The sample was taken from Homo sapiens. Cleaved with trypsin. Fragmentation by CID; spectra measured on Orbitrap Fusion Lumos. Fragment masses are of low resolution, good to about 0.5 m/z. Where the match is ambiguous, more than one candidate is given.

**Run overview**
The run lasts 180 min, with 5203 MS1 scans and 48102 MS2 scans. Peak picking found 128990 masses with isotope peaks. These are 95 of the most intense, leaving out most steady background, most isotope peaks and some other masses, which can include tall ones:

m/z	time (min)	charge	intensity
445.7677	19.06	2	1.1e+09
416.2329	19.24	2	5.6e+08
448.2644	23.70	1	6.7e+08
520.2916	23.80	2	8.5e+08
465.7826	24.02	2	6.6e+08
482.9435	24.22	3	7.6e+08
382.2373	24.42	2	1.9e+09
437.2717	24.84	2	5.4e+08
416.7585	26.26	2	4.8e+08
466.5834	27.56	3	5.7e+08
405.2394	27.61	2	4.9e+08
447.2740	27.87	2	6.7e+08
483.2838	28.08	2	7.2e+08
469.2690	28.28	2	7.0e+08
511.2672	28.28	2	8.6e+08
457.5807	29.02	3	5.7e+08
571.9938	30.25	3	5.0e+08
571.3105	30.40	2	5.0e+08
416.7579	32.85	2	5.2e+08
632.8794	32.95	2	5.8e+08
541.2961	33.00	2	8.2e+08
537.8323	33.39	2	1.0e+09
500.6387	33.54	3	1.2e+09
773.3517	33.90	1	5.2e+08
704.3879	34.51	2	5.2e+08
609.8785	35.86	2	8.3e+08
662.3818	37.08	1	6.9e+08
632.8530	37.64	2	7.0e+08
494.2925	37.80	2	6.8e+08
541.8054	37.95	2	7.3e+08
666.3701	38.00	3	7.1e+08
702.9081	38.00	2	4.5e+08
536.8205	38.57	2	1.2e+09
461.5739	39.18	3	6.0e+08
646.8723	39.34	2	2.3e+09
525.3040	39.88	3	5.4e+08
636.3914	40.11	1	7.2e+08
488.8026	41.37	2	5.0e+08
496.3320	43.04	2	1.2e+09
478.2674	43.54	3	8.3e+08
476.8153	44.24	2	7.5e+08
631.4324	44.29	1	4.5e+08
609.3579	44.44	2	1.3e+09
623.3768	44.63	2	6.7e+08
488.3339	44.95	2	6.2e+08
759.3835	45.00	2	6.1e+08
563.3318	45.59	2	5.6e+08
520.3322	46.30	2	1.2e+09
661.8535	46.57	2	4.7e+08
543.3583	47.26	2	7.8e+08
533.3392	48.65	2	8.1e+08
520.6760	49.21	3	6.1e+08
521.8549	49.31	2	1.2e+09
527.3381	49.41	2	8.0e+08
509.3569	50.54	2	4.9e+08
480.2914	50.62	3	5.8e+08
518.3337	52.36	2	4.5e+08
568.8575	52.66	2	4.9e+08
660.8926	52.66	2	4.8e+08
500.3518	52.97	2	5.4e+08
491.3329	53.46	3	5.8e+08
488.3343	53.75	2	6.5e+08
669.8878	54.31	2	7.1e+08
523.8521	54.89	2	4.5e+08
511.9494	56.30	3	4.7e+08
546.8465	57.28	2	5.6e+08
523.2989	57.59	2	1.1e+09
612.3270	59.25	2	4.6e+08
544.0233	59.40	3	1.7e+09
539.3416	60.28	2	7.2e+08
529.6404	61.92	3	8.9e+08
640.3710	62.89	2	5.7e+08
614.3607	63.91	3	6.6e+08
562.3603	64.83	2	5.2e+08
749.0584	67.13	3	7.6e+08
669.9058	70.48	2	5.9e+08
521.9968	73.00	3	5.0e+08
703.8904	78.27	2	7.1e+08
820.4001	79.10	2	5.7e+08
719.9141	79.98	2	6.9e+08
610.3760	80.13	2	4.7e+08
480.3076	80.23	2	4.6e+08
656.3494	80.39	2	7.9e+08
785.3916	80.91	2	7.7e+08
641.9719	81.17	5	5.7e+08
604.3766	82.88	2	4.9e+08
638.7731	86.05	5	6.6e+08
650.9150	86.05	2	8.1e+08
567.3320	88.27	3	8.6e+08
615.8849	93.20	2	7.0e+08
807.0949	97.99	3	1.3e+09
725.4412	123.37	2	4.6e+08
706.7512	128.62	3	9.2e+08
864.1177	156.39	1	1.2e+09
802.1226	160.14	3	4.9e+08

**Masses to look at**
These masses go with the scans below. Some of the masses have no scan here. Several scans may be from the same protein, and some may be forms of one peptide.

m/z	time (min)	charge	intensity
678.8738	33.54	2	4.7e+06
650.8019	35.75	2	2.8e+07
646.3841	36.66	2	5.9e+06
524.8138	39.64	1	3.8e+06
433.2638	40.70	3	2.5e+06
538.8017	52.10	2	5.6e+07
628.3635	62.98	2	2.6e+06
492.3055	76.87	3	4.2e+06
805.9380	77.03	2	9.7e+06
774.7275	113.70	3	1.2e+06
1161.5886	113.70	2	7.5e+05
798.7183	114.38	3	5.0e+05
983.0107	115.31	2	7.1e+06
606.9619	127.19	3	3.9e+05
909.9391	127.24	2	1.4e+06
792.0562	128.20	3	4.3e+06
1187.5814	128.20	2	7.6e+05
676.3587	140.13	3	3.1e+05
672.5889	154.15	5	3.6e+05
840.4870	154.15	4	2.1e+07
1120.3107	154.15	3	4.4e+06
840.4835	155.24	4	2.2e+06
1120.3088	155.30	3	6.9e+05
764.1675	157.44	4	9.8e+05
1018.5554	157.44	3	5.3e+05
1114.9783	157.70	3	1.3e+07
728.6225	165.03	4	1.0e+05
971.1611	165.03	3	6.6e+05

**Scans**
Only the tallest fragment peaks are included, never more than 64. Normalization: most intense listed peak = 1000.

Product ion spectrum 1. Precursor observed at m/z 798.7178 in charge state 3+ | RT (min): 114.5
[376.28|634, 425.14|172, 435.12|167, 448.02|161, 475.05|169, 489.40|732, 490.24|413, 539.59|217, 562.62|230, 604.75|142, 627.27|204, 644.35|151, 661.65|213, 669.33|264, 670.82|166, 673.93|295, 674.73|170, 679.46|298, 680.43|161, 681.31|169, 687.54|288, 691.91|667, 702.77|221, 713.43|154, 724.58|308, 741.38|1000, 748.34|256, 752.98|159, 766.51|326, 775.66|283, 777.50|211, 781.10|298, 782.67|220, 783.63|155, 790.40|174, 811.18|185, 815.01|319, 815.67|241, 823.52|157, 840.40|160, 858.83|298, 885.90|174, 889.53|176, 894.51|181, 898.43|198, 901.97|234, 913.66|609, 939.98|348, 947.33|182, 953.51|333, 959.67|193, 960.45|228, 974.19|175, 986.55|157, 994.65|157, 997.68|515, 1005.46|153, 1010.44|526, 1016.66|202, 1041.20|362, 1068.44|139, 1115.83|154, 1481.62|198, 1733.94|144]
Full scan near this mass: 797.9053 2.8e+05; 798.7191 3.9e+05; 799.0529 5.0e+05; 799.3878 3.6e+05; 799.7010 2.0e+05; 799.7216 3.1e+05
Best candidate: [TMT6plex]-SETEEM[Oxidation]GDEEVFSW[Trp->Kynurenin]LK[TMT6plex]
Posterior probability: 0.40
Protein: Lysine-specific demethylase 3B (KDM3B, Q7LBC6), if the peptide is right
Assigned peaks:
741.38 b(11)++
489.40 y(2)
691.91 b(10)++
376.28 y(1)
913.66 y(5)
953.51 b(14)++
766.51 y(4)
815.01 b(12)++
679.46 y(3)
858.83 b(13)++
627.27 b(9)++
1481.62 b(11)
680.43 y(3) M+1
994.65 y(6)-H2O

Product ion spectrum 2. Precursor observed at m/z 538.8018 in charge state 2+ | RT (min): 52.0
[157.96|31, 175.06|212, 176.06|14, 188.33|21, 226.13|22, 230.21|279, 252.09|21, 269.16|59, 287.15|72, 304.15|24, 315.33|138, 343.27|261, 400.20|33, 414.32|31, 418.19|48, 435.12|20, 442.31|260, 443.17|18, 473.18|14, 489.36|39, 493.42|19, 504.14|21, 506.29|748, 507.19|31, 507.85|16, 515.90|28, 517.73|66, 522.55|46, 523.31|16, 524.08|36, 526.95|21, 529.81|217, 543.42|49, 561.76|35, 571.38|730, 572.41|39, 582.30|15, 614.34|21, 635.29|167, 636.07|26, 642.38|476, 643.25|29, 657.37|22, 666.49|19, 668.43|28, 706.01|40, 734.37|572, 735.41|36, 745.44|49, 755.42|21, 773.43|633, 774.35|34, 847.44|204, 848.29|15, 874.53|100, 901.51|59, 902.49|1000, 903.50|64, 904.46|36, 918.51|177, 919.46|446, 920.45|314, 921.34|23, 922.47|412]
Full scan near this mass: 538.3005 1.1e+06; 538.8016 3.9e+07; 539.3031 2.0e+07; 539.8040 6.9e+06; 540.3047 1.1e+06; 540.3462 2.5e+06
Best candidate: [TMT6plex]-IVEAMER
Posterior probability: 0.99
Protein: Peptidyl-prolyl cis-trans isomerase A (PPIA, P62937)
Assigned peaks:
902.49 b(6)
506.29 y(4)
571.38 b(3)
773.43 b(5)
734.37 y(6)
642.38 b(4)
343.27 b(1)
442.31 b(2)
529.81 prec-H2O++
175.06 y(1)
635.29 y(5)
315.33 a(1)
874.53 a(6)
287.15 y(2)-NH3
903.50 b(6) M+1
543.42 a(3)
745.44 a(5)
418.19 y(3)-NH3
572.41 b(3) M+1
735.41 y(6) M+1
774.35 b(5) M+1
507.19 y(4) M+1
414.32 a(2)
643.25 b(4) M+1
304.15 y(2)
755.42 b(5)-H2O
443.17 b(2) M+1

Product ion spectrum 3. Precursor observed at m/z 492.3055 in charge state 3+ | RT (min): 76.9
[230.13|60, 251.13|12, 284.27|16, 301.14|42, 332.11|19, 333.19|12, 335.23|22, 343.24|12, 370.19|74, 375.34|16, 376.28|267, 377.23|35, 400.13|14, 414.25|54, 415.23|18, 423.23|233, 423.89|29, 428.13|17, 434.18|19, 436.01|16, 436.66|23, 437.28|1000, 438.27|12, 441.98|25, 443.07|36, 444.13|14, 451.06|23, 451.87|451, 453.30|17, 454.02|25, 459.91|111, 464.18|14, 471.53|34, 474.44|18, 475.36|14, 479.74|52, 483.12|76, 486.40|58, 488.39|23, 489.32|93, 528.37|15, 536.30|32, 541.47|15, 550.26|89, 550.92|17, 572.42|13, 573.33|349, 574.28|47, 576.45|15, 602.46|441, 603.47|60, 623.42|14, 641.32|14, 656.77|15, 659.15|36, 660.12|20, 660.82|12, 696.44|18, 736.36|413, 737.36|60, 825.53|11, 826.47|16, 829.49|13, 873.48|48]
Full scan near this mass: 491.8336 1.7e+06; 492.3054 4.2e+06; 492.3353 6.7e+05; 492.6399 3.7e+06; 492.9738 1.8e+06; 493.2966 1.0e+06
Best candidate: [TMT6plex]-ITEYHLLK[TMT6plex]
Posterior probability: 0.99
Protein: Probable RNA-binding protein 18 (RBM18, Q96H35)
Assigned peaks:
437.28 b(5)++
451.87 y(5)++
602.46 y(3)
736.36 b(4)
573.33 b(3)
376.28 y(1)
489.32 y(2)
550.26 b(7)++
370.19 y(4)++
603.47 y(3) M+1
737.36 b(4) M+1
873.48 b(5)
574.28 b(3) M+1
377.23 y(1) M+1

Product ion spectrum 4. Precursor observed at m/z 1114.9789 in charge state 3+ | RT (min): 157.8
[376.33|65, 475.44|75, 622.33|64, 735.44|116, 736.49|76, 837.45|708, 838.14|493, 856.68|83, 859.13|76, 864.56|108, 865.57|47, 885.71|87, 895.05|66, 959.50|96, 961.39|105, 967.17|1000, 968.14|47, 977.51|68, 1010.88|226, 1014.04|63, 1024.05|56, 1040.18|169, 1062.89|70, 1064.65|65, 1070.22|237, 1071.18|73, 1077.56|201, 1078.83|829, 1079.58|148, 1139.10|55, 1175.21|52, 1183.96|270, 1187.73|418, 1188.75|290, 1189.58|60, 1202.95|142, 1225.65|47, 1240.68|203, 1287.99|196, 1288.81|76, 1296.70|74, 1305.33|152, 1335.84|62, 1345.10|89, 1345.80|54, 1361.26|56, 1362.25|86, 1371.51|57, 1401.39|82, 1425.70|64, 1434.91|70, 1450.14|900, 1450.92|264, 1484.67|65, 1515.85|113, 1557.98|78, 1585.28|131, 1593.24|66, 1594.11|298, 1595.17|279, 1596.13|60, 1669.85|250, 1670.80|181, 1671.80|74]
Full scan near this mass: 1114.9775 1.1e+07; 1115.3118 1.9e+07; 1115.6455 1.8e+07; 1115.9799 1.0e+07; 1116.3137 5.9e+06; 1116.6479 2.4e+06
Best candidate: [Acetyl]-ALSMPLNGLK[TMT6plex]EEDK[TMT6plex]EPLIELFVK[TMT6plex]
Posterior probability: 0.99
Protein: Chloride intracellular channel protein 4 (CLIC4, Q9Y696)
Assigned peaks:
967.17 y(19)+++
1450.14 y(19)++
1078.83 b(15)++
837.45 y(10)++
1187.73 y(8)
1188.75 y(8) M+1
1183.96 b(17)++
1669.85 b(13)
1010.88 y(20)+++
1240.68 b(18)++
1077.56 y(22)+++
1287.99 y(16)++
1670.80 b(13) M+1
1202.95 y(14)++
735.44 y(4)
1515.85 y(20)++
864.56 y(5)
959.50 y(12)++ or y(6)-H2O
1345.10 y(17)++
1401.39 y(18)++
859.13 y(16)+++
475.44 y(2)
1296.70 b(10)
1434.91 b(21)++
977.51 y(6)
895.05 y(11)++
376.33 y(1)
1425.70 b(11)
622.33 y(3)
1014.04 b(14)++
1335.84 y(17)-H2O++
1361.26 b(20)++
1024.05 y(13)++
865.57 y(5) M+1

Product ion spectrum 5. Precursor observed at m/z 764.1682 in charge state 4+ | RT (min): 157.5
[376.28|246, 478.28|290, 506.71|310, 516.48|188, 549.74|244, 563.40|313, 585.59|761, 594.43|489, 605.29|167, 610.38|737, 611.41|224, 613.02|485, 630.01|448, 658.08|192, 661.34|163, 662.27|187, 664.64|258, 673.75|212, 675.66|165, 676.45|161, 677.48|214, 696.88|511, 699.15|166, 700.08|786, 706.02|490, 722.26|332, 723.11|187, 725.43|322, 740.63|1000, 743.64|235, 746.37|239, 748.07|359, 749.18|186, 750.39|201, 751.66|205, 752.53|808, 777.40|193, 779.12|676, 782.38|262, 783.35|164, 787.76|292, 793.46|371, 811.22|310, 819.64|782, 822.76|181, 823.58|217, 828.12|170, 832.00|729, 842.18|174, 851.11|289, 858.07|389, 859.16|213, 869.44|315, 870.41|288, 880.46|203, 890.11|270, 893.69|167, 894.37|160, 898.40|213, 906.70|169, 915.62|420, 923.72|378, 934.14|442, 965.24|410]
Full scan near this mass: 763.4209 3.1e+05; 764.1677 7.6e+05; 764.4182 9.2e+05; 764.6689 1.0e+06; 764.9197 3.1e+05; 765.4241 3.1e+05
Best candidate: [TMT6plex]-LLLLFADTAASASASAPAAAAASGDPGPALR
Posterior probability: 0.90
Protein: Lysine-specific demethylase 3B (KDM3B, Q7LBC6)
Assigned peaks:
740.63 y(17)++
819.64 y(19)++
610.38 y(6)
696.88 y(16)++
934.14 y(22)++
915.62 b(17)++
725.43 y(7)
869.44 y(9)
782.38 y(8)
611.41 y(6) M+1
898.40 y(21)++
906.70 b(17)-H2O++
783.35 y(8) M+1
661.34 y(15)++

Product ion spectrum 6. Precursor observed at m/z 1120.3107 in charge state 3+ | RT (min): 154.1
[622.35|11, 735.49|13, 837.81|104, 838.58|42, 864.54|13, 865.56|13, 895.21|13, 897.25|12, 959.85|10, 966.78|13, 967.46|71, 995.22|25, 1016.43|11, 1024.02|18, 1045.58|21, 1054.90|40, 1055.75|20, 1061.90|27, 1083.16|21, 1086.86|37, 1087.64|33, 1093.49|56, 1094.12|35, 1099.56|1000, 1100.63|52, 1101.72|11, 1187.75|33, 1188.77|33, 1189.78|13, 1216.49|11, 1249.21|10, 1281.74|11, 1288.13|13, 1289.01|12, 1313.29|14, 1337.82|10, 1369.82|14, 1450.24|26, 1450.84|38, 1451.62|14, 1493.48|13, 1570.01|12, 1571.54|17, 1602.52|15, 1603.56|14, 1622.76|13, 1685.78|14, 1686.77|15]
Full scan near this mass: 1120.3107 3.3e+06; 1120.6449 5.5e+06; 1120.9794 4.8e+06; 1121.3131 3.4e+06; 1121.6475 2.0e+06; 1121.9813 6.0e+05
Relative to scan 4, this peptide measures about 16.00 Da heavier. Shared peaks include that scan's y(8), y(10)++ and y(19)++. Shifted by that mass, divided by the ion's charge: scan 4's b(15)++ to 1086.86.
Best candidate: [Acetyl]-ALSM[Oxidation]PLNGLK[TMT6plex]EEDK[TMT6plex]EPLIELFVK[TMT6plex]
Posterior probability: 0.90
Protein: Chloride intracellular channel protein 4 (CLIC4, Q9Y696)
Assigned peaks:
837.81 y(10)++
1086.86 b(15)++
1187.75 y(8)
1450.24 y(19)++

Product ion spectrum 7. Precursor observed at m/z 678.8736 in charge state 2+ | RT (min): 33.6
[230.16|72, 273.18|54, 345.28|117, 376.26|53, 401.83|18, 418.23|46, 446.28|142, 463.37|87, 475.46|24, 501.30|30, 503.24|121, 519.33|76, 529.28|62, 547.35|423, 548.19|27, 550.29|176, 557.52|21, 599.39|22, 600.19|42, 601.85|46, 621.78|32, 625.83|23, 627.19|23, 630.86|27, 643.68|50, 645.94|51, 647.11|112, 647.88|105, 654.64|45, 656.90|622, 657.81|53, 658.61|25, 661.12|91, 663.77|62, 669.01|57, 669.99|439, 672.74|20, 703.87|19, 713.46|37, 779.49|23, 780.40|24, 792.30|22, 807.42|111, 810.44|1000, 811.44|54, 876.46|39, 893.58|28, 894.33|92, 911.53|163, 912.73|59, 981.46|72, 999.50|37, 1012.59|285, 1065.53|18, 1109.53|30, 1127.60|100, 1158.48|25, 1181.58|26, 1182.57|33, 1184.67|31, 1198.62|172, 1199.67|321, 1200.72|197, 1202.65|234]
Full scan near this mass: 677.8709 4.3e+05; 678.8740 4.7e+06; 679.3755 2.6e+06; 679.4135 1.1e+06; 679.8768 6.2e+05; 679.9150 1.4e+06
Best candidate: [TMT6plex]-DTTPYSSK[TMT6plex]
Posterior probability: 0.99
Protein: Serine/threonine-protein kinase greatwall (MASTL, Q96GX5)
Assigned peaks:
810.44 y(5)
669.99 prec-H2O++
547.35 b(3)
1012.59 y(7)
550.29 y(3)
911.53 y(6)
446.28 b(2)
345.28 b(1)
807.42 b(5)
894.33 b(6)
463.37 y(2)
519.33 a(3)
981.46 b(7)
529.28 b(3)-H2O
811.44 y(5) M+1
376.26 y(1)
418.23 a(2)
876.46 b(6)-H2O
713.46 y(4)
893.58 y(6)-H2O
548.19 b(3) M+1
779.49 a(5)

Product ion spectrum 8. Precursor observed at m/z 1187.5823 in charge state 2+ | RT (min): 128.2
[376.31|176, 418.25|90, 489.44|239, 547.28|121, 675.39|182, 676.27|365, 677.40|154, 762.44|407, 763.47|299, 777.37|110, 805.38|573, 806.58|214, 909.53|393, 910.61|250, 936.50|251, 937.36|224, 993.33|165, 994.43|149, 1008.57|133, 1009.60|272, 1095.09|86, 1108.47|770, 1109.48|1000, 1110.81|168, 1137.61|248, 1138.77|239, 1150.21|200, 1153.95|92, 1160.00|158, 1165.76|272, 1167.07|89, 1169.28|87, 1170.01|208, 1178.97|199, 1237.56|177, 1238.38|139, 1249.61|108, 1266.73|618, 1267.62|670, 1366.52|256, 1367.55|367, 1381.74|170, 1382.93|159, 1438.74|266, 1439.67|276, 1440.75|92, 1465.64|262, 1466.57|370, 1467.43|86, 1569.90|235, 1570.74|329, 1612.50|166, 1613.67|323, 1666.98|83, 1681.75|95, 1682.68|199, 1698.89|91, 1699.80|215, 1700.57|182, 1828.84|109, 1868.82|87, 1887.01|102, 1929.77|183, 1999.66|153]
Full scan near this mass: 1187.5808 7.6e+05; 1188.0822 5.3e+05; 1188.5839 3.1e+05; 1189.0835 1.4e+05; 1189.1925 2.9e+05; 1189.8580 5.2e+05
Best candidate: [TMT6plex]-SETEEMGDEEVFSWLK[TMT6plex]
Posterior probability: 0.99
Protein: Lysine-specific demethylase 3B (KDM3B, Q7LBC6)
Assigned peaks:
1108.47 b(8)
1266.73 y(8)
805.38 b(5)
762.44 y(4)
909.53 y(5)
676.27 b(4)
1439.67 y(10) M+1
1438.74 y(10)
1465.64 b(11)
1366.52 b(10)
936.50 b(6)
910.61 y(5) M+1
1137.61 y(7)
489.44 y(2)
1569.90 y(11)
1699.80 b(13)
806.58 b(5) M+1
675.39 y(3)
1237.56 b(9)
376.31 y(1)
1381.74 y(9)
993.33 b(7)
1382.93 y(9) M+1
677.40 b(4) M+1
1238.38 b(9) M+1
1008.57 y(6)
547.28 b(3)
777.37 a(5)
1249.61 y(8)-NH3
1681.75 b(13)-H2O or y(12)-NH3
1698.89 y(12)
418.25 a(2)

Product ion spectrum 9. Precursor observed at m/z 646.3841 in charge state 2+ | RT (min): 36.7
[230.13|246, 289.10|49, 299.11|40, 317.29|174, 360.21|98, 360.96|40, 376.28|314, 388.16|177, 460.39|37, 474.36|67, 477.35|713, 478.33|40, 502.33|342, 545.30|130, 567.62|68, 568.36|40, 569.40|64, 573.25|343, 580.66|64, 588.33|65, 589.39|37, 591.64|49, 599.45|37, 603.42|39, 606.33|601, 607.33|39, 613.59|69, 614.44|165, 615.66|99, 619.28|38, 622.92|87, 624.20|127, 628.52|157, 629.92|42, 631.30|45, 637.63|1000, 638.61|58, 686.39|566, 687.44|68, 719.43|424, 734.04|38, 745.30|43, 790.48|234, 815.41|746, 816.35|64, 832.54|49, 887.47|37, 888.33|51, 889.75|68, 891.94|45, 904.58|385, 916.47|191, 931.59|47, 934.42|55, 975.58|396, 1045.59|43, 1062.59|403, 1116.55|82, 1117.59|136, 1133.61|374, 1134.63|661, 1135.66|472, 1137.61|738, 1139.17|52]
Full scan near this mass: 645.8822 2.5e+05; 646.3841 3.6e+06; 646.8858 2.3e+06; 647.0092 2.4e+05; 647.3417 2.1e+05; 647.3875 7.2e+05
Best candidate: [TMT6plex]-SANAIETK[TMT6plex]
Posterior probability: 0.99
Protein: Serine/threonine-protein kinase greatwall (MASTL, Q96GX5)
Assigned peaks:
637.63 prec-H2O++
815.41 b(6)
477.35 y(2)
606.33 y(3)
686.39 b(5)
719.43 y(4)
975.58 y(7)
904.58 y(6)
573.25 b(4)
502.33 b(3)
376.28 y(1)
790.48 y(5)
916.47 b(7)
388.16 b(2)
317.29 b(1)
545.30 a(4)
360.21 a(2)
687.44 b(5) M+1
474.36 a(3)
588.33 y(3)-H2O
816.35 b(6) M+1
478.33 y(2) M+1
607.33 y(3) M+1
887.47 y(6)-NH3

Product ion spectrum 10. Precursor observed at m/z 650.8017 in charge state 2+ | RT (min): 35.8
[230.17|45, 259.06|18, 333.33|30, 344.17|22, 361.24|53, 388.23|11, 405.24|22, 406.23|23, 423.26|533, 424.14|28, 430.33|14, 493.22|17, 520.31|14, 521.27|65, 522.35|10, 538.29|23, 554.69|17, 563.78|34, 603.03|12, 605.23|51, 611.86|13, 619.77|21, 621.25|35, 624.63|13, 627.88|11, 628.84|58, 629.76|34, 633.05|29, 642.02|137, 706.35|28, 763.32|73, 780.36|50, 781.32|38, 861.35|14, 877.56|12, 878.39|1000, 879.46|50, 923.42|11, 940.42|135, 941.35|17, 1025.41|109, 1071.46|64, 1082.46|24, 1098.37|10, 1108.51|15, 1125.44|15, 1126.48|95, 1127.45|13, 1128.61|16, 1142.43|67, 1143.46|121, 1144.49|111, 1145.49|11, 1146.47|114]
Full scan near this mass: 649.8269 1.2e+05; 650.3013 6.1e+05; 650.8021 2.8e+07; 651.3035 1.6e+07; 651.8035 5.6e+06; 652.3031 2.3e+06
Best candidate: [TMT6plex]-MC[Carbamidomethyl]QGGDFTR
Posterior probability: 0.99
Protein: Peptidyl-prolyl cis-trans isomerase A (PPIA, P62937) (or a close relative)
Assigned peaks:
878.39 b(6)
423.26 y(3)
642.02 prec-H2O++
940.42 y(8)
1025.41 b(7)
1126.48 b(8)
361.24 b(1)
780.36 y(7)
879.46 b(6) M+1
621.25 a(3)
333.33 a(1)
706.35 b(4)
424.14 y(3) M+1
406.23 y(3)-NH3
538.29 y(4)
405.24 y(3)-H2O
941.35 y(8) M+1
1108.51 b(8)-H2O
1127.45 b(8) M+1

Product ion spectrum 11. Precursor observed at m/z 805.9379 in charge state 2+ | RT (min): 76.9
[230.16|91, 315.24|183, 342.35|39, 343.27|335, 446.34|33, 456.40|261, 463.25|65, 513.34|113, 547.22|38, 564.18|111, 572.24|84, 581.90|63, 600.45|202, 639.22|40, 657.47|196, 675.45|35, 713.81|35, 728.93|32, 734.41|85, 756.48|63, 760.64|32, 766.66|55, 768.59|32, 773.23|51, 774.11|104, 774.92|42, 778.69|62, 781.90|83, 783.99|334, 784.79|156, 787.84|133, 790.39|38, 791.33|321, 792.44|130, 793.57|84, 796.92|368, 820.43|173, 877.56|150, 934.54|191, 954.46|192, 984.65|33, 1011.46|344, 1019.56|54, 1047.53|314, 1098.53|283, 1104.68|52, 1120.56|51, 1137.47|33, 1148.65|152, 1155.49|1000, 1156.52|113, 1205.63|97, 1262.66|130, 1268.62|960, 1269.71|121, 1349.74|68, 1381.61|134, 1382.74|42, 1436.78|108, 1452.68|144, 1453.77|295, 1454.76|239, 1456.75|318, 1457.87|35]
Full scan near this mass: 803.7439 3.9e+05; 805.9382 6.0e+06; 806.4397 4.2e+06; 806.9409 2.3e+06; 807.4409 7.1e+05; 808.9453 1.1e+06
Best candidate: [TMT6plex]-LLGSGYGGLTGGSSR
Posterior probability: 0.99
Protein: CLIP-associating protein 1 (CLASP1, Q7Z460)
Assigned peaks:
1155.49 y(13)
1268.62 y(14)
796.92 prec-H2O++
1011.46 y(11)
343.27 b(1)
791.33 y(9)
1047.53 b(9)
1098.53 y(12)
456.40 b(2)
600.45 b(4)
657.47 b(5)
954.46 y(10)
934.54 b(8)
315.24 a(1)
820.43 b(6)
1148.65 b(10)
877.56 b(7)
1262.66 b(12)
1269.71 y(14) M+1
1156.52 y(13) M+1
513.34 b(3)
564.18 y(6)
1436.78 b(14)
1205.63 b(11)
734.41 y(8)
1349.74 b(13)
463.25 y(5)
1019.56 a(9)
1120.56 a(10)
547.22 y(6)-NH3
446.34 y(5)-NH3
1137.47 y(13)-H2O

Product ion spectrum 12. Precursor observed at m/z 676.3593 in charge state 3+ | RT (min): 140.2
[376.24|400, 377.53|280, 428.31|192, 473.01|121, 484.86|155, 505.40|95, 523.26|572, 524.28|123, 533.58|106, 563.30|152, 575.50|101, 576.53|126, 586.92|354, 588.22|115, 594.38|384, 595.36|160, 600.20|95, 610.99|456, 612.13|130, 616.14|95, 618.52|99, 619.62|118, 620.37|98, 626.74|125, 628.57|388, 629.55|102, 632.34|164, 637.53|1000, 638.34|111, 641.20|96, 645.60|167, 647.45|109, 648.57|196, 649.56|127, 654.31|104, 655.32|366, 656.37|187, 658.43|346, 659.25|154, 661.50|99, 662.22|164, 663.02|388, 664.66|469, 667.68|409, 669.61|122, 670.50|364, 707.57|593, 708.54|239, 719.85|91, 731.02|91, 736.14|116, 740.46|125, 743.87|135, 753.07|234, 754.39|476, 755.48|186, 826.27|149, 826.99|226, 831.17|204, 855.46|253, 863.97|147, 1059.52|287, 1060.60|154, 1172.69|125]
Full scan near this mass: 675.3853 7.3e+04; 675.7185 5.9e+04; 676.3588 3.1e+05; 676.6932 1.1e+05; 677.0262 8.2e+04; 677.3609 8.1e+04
Best candidate: [TMT6plex]-ELLDMLDLTC[Carbamidomethyl]AM[Oxidation]K[TMT6plex]
Posterior probability: 0.99
Protein: Bromodomain-containing protein 1 (BRD1, O95696)
Assigned peaks:
637.53 b(9)++
523.26 y(2)
754.39 y(4)
664.66 y(9)++
376.24 y(1)
628.57 b(9)-H2O++
594.38 y(3)
670.50 prec-H2O+++
586.92 b(8)++
1059.52 b(7)
855.46 y(5)
753.07 b(11)++
428.31 y(5)++
755.48 y(4) M+1
595.36 y(3) M+1
484.86 y(6)++
1060.60 b(7) M+1
743.87 b(11)-H2O++
1172.69 b(8)
524.28 y(2) M+1
473.01 b(6)++

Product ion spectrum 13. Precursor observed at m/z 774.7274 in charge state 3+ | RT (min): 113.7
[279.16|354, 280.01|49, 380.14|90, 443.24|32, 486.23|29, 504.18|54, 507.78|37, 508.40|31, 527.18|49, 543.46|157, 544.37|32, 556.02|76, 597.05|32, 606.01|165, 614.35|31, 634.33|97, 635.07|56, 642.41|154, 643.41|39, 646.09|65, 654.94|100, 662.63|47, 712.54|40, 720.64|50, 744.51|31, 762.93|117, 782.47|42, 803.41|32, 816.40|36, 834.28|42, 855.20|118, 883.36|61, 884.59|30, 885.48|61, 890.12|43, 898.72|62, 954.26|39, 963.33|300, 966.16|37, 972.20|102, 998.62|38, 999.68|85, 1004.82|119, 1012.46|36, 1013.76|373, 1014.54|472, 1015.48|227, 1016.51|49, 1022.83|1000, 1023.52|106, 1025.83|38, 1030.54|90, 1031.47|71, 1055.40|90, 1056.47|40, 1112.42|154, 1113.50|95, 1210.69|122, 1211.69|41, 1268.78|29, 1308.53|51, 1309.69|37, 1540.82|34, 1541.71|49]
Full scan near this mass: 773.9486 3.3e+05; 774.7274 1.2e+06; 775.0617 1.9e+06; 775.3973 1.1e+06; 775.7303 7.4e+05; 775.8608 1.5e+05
Best candidate: [TMT6plex]-TLVVQDEPVGGDTPASFTPY
Posterior probability: 0.99
Protein: Lysine-specific demethylase 3B (KDM3B, Q7LBC6)
Assigned peaks:
1022.83 b(18)++
1014.54 b(7)
1013.76 b(18)-H2O++
279.16 y(2)
963.33 b(17)-H2O++
1015.48 b(7) M+1
606.01 b(9)++
543.46 b(3)
642.41 b(4)
1112.42 y(11)
1210.69 b(9)
855.20 b(15)++
972.20 b(17)++
634.33 b(10)++
1113.50 y(11) M+1
380.14 y(3)
1055.40 y(10)
883.36 y(8)
885.48 b(6)
1308.53 y(13)
527.18 y(4)
782.47 y(7)
1211.69 b(9) M+1
1056.47 y(10) M+1
643.41 b(4) M+1
1309.69 y(13) M+1
1540.82 b(13)
544.37 b(3) M+1
614.35 y(5)

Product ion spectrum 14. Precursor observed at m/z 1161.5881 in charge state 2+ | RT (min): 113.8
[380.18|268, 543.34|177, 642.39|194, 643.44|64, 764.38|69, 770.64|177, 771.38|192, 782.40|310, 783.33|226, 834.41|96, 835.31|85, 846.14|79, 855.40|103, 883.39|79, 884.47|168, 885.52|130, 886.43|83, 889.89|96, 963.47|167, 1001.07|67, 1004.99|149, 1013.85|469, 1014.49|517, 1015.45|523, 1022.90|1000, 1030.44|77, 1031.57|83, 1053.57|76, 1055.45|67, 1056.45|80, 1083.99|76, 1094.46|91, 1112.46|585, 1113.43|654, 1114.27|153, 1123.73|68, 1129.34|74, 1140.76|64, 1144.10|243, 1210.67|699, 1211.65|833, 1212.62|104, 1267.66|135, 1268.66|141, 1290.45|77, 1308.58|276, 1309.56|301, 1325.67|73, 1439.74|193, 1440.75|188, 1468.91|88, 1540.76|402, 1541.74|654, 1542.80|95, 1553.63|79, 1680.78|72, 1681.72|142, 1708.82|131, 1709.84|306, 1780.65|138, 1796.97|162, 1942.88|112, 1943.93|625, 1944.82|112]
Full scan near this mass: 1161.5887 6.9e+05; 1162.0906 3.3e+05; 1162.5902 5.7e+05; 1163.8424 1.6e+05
Same neutral mass as scan 13, in a different charge state and at about the same time. Recurring here: that scan's b(9), b(13), y(3), y(7), y(8), y(10), y(11) and y(13).
Best candidate: [TMT6plex]-TLVVQDEPVGGDTPASFTPY
Posterior probability: 0.99
Protein: Lysine-specific demethylase 3B (KDM3B, Q7LBC6)
Assigned peaks:
1211.65 y(12)
1210.67 b(9)
1112.46 y(11)
1014.49 b(7)
1540.76 b(13)
782.40 y(7)
1308.58 y(13)
380.18 y(3)
642.39 b(4)
1439.74 b(12)
1440.75 b(12) M+1
543.34 b(3)
770.64 b(5)
1267.66 b(10)
1708.82 b(15)
885.52 b(6)
1942.88 b(17)
1212.62 y(12) M+1
1094.46 y(11)-H2O or b(8)-NH3
886.43 b(6) M+1
883.39 y(8)
1290.45 y(13)-H2O
1680.78 y(16)
764.38 y(7)-H2O
1055.45 y(10)
643.44 b(4) M+1

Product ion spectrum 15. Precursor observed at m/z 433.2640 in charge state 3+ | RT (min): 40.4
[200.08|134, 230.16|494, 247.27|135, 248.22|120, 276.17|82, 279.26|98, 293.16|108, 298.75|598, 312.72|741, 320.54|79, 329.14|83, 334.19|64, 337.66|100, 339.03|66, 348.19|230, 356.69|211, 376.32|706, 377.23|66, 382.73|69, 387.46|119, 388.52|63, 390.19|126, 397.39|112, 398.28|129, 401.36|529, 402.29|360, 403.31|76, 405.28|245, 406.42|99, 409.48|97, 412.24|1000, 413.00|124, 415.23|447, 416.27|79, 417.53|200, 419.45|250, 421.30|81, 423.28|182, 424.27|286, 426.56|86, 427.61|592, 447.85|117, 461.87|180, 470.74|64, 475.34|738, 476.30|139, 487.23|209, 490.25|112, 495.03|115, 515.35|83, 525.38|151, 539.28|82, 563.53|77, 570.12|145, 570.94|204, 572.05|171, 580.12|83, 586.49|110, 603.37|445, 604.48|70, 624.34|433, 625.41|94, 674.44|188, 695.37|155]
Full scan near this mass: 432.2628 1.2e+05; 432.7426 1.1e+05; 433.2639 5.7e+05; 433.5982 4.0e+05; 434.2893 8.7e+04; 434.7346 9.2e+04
Best candidate: [TMT6plex]-WAHAQVK[TMT6plex]
Posterior probability: 0.99
Protein: Probable RNA-binding protein 18 (RBM18, Q96H35)
Assigned peaks:
412.24 b(5)++
312.72 b(3)++
475.34 y(2)
376.32 y(1)
427.61 prec-H2O+++
603.37 y(3)
624.34 b(3)
348.19 b(4)++
487.23 b(2)
674.44 y(4)
461.87 b(6)++
695.37 b(4)
476.30 y(2) M+1
337.66 y(4)++
625.41 b(3) M+1
416.27 b(1)
604.48 y(3) M+1
377.23 y(1) M+1

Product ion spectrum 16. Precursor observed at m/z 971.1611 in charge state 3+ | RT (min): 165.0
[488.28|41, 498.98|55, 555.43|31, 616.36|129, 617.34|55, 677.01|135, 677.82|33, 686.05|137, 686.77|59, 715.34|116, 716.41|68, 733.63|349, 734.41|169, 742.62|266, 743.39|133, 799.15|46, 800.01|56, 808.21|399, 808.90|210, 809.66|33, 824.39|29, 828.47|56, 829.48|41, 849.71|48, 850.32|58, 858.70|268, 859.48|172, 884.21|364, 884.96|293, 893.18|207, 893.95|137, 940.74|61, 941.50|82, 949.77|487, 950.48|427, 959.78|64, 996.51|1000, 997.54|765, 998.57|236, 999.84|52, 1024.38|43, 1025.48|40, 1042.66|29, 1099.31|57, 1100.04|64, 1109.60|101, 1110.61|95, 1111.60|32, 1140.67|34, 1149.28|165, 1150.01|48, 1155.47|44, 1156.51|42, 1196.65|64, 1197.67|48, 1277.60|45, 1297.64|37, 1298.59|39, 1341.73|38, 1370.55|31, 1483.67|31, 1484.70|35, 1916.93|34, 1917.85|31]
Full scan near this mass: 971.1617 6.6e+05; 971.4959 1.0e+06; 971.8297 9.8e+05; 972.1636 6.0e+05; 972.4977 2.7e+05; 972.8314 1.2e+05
Best candidate: [TMT6plex]-DAC[Carbamidomethyl]FTSLMNTLMTSLPALVQQQGR
Posterior probability: 0.99
Protein: Neurochondrin (NCDN, Q9UBB6)
Assigned peaks:
996.51 y(9)
997.54 y(9) M+1
949.77 b(15)-H2O++
808.21 b(12)++
858.70 b(13)++
742.62 b(11)++
893.18 b(14)-H2O++ or b(6)-H2O
686.05 b(10)++
616.36 y(5)
715.34 y(6)
1109.60 y(10)
716.41 y(6) M+1
1196.65 y(11)
1099.31 b(18)++
828.47 y(7)
617.34 y(5) M+1
498.98 y(9)++
1197.67 y(11) M+1
1155.47 b(8)
1024.38 b(7)
488.28 y(4)
1297.64 y(12)
1484.70 b(11) M+1
1370.55 b(10)
1483.67 b(11)
555.43 y(10)++
1042.66 b(17)++
824.39 b(5)

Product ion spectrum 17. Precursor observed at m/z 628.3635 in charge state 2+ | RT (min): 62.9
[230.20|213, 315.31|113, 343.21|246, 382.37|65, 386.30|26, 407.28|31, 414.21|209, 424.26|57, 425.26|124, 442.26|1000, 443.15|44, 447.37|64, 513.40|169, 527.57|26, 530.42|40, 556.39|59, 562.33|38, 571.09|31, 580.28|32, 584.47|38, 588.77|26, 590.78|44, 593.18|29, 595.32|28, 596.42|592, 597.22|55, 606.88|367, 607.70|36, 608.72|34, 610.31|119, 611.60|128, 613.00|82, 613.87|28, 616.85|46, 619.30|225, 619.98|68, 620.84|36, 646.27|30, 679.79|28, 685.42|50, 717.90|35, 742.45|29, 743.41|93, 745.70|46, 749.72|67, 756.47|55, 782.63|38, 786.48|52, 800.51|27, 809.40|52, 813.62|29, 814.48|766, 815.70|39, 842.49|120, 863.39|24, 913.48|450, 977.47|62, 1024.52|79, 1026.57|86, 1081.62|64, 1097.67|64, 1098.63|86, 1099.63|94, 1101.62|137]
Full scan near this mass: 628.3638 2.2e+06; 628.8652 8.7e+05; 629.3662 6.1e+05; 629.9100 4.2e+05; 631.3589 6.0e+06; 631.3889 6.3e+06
Best candidate: [TMT6plex]-IAVDGEPLGR
Posterior probability: 0.99
Protein: Peptidyl-prolyl cis-trans isomerase A (PPIA, P62937)
Assigned peaks:
442.26 y(4)
814.48 b(6)
913.48 y(9)
343.21 b(1)
619.30 prec-H2O++
414.21 b(2)
513.40 b(3)
425.26 y(4)-NH3
842.49 y(8)
610.31 b(4)-H2O or y(6)-H2O
315.31 a(1)
743.41 y(7)
1024.52 b(8)
1081.62 b(9)
424.26 y(4)-H2O
786.48 a(6)
685.42 b(5)
443.15 y(4) M+1
386.30 a(2)

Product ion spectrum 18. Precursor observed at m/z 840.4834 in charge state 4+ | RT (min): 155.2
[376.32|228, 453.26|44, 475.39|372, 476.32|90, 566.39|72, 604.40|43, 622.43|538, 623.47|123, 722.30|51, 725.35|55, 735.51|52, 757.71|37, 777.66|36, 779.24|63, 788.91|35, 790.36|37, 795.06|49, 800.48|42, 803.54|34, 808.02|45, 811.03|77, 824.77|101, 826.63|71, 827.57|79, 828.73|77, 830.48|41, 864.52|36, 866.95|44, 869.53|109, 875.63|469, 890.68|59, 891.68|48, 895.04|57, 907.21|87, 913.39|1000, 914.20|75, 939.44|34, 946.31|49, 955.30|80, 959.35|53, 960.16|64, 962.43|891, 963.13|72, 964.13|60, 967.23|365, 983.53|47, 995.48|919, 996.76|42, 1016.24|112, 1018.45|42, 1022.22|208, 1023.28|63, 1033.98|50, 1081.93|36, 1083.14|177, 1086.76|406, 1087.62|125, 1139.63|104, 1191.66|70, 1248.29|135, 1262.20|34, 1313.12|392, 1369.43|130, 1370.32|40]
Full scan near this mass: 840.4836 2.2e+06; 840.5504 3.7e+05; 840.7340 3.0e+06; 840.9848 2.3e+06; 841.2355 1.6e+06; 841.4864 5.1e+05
Compared with scan 4, the neutral mass is about 15.99 Da heavier. Shared peaks include that scan's y(1), y(2), y(3), y(4), y(5), y(11)++ and y(19)+++. Shifted by that mass, divided by the ion's charge: scan 4's b(14)++ to 1022.22, b(15)++ to 1086.76, b(17)++ to 1191.66, b(18)++ to 1248.29, b(20)++ to 1369.43.
Best candidate: [Acetyl]-ALSM[Oxidation]PLNGLK[TMT6plex]EEDK[TMT6plex]EPLIELFVK[TMT6plex]
Posterior probability: 0.99
Protein: Chloride intracellular channel protein 4 (CLIC4, Q9Y696)
Assigned peaks:
913.39 b(20)+++
995.48 b(22)+++
962.43 b(21)+++
622.43 y(3)
875.63 b(19)+++
1086.76 b(15)++
1313.12 b(19)++
475.39 y(2)
967.23 y(19)+++
376.32 y(1)
1022.22 b(14)++
1248.29 b(18)++
1369.43 b(20)++
623.47 y(3) M+1
1016.24 y(20)+++
476.32 y(2) M+1
1191.66 b(17)++
895.04 y(11)++
735.51 y(4)
604.40 y(3)-H2O
864.52 y(5)

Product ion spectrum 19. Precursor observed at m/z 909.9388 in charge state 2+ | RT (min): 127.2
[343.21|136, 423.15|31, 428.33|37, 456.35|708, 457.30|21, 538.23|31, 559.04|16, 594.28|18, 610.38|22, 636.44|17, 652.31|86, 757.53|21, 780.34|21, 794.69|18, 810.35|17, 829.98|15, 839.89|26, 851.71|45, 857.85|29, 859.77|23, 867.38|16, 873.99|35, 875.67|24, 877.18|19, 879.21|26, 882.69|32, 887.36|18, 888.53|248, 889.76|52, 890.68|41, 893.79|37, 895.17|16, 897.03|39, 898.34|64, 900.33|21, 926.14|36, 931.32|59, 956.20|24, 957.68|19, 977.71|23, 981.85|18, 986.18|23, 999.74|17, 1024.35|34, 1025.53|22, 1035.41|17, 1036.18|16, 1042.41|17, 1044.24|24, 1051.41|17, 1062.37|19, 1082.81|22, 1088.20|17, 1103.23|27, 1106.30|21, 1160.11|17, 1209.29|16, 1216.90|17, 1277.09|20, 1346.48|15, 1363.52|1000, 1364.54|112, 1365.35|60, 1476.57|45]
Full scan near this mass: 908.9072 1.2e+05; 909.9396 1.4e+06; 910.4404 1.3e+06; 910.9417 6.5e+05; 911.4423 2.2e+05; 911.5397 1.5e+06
Against scan 10, the neutral mass is about 518.27 Da heavier. Recurring here: that scan's y(3), y(4) and y(7).
Best candidate: [TMT6plex]-IIPGFMC[Trioxidation]QGGDFTR
Posterior probability: 0.90
Protein: Peptidyl-prolyl cis-trans isomerase A (PPIA, P62937) (or a close relative)
Assigned peaks:
1363.52 y(12)
456.35 b(2)
888.53 b(6)
343.21 b(1)
1364.54 y(12) M+1
652.31 y(6)
931.32 y(8)
1476.57 y(13)
428.33 a(2)
538.23 y(4)
423.15 y(3)
610.38 b(4)
757.53 b(5)
780.34 y(7)
457.30 b(2) M+1

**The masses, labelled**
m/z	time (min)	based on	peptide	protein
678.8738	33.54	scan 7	[TMT6plex]-DTTPYSSK[TMT6plex]	MASTL
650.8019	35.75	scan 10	[TMT6plex]-MC[Carbamidomethyl]QGGDFTR	PPIA (or a close relative)
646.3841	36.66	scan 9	[TMT6plex]-SANAIETK[TMT6plex]	MASTL
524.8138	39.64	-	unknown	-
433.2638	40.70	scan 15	[TMT6plex]-WAHAQVK[TMT6plex]	RBM18
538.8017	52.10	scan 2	[TMT6plex]-IVEAMER	PPIA
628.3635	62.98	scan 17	[TMT6plex]-IAVDGEPLGR	PPIA
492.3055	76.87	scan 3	[TMT6plex]-ITEYHLLK[TMT6plex]	RBM18
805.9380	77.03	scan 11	[TMT6plex]-LLGSGYGGLTGGSSR	CLASP1
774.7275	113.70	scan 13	[TMT6plex]-TLVVQDEPVGGDTPASFTPY	KDM3B
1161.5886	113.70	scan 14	[TMT6plex]-TLVVQDEPVGGDTPASFTPY	KDM3B
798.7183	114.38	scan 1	[TMT6plex]-SETEEM[Oxidation]GDEEVFSW[Trp->Kynurenin]LK[TMT6plex] (only a guess)	KDM3B, if the peptide is right
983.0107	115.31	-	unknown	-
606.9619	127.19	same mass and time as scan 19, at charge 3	[TMT6plex]-IIPGFMC[Trioxidation]QGGDFTR	PPIA (or a close relative)
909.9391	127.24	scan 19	[TMT6plex]-IIPGFMC[Trioxidation]QGGDFTR	PPIA (or a close relative)
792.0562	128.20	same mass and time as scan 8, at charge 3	[TMT6plex]-SETEEMGDEEVFSWLK[TMT6plex]	KDM3B
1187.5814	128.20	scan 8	[TMT6plex]-SETEEMGDEEVFSWLK[TMT6plex]	KDM3B
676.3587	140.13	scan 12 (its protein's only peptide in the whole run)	[TMT6plex]-ELLDMLDLTC[Carbamidomethyl]AM[Oxidation]K[TMT6plex]	BRD1 (rests on one peptide)
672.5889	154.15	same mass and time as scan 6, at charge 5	[Acetyl]-ALSM[Oxidation]PLNGLK[TMT6plex]EEDK[TMT6plex]EPLIELFVK[TMT6plex]	CLIC4
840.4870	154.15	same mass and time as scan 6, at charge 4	[Acetyl]-ALSM[Oxidation]PLNGLK[TMT6plex]EEDK[TMT6plex]EPLIELFVK[TMT6plex]	CLIC4
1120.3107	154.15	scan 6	[Acetyl]-ALSM[Oxidation]PLNGLK[TMT6plex]EEDK[TMT6plex]EPLIELFVK[TMT6plex]	CLIC4
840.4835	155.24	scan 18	[Acetyl]-ALSM[Oxidation]PLNGLK[TMT6plex]EEDK[TMT6plex]EPLIELFVK[TMT6plex]	CLIC4
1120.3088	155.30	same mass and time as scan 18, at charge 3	[Acetyl]-ALSM[Oxidation]PLNGLK[TMT6plex]EEDK[TMT6plex]EPLIELFVK[TMT6plex]	CLIC4
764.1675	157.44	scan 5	[TMT6plex]-LLLLFADTAASASASAPAAAAASGDPGPALR	KDM3B
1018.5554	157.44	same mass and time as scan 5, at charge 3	[TMT6plex]-LLLLFADTAASASASAPAAAAASGDPGPALR	KDM3B
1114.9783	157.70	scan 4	[Acetyl]-ALSMPLNGLK[TMT6plex]EEDK[TMT6plex]EPLIELFVK[TMT6plex]	CLIC4
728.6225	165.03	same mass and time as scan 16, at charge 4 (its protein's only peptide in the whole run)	[TMT6plex]-DAC[Carbamidomethyl]FTSLMNTLMTSLPALVQQQGR	NCDN (rests on one peptide)
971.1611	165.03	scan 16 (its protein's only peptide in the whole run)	[TMT6plex]-DAC[Carbamidomethyl]FTSLMNTLMTSLPALVQQQGR	NCDN (rests on one peptide)

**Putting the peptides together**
- Scans 2, 10, 17 and 19: 4 peptides of Peptidyl-prolyl cis-trans isomerase A (PPIA, P62937). These scans cover residues 10-19, 56-69 and 138-144 of its 165 residues. 2 of the peptides could also come from a close relative.
- Scans 3 and 15: 2 peptides of Probable RNA-binding protein 18 (RBM18, Q96H35). These scans cover residues 36-43 and 103-109 of its 190 residues.
- Scans 5, 8, 13 and 14: 3 peptides of Lysine-specific demethylase 3B (KDM3B, Q7LBC6). These scans cover residues 13-43, 366-385 and 1066-1081 of its 1761 residues. Scan 1 may belong here too.
- Scans 7 and 9: 2 peptides of Serine/threonine-protein kinase greatwall (MASTL, Q96GX5). These scans cover residues 259-266 and 351-358 of its 879 residues.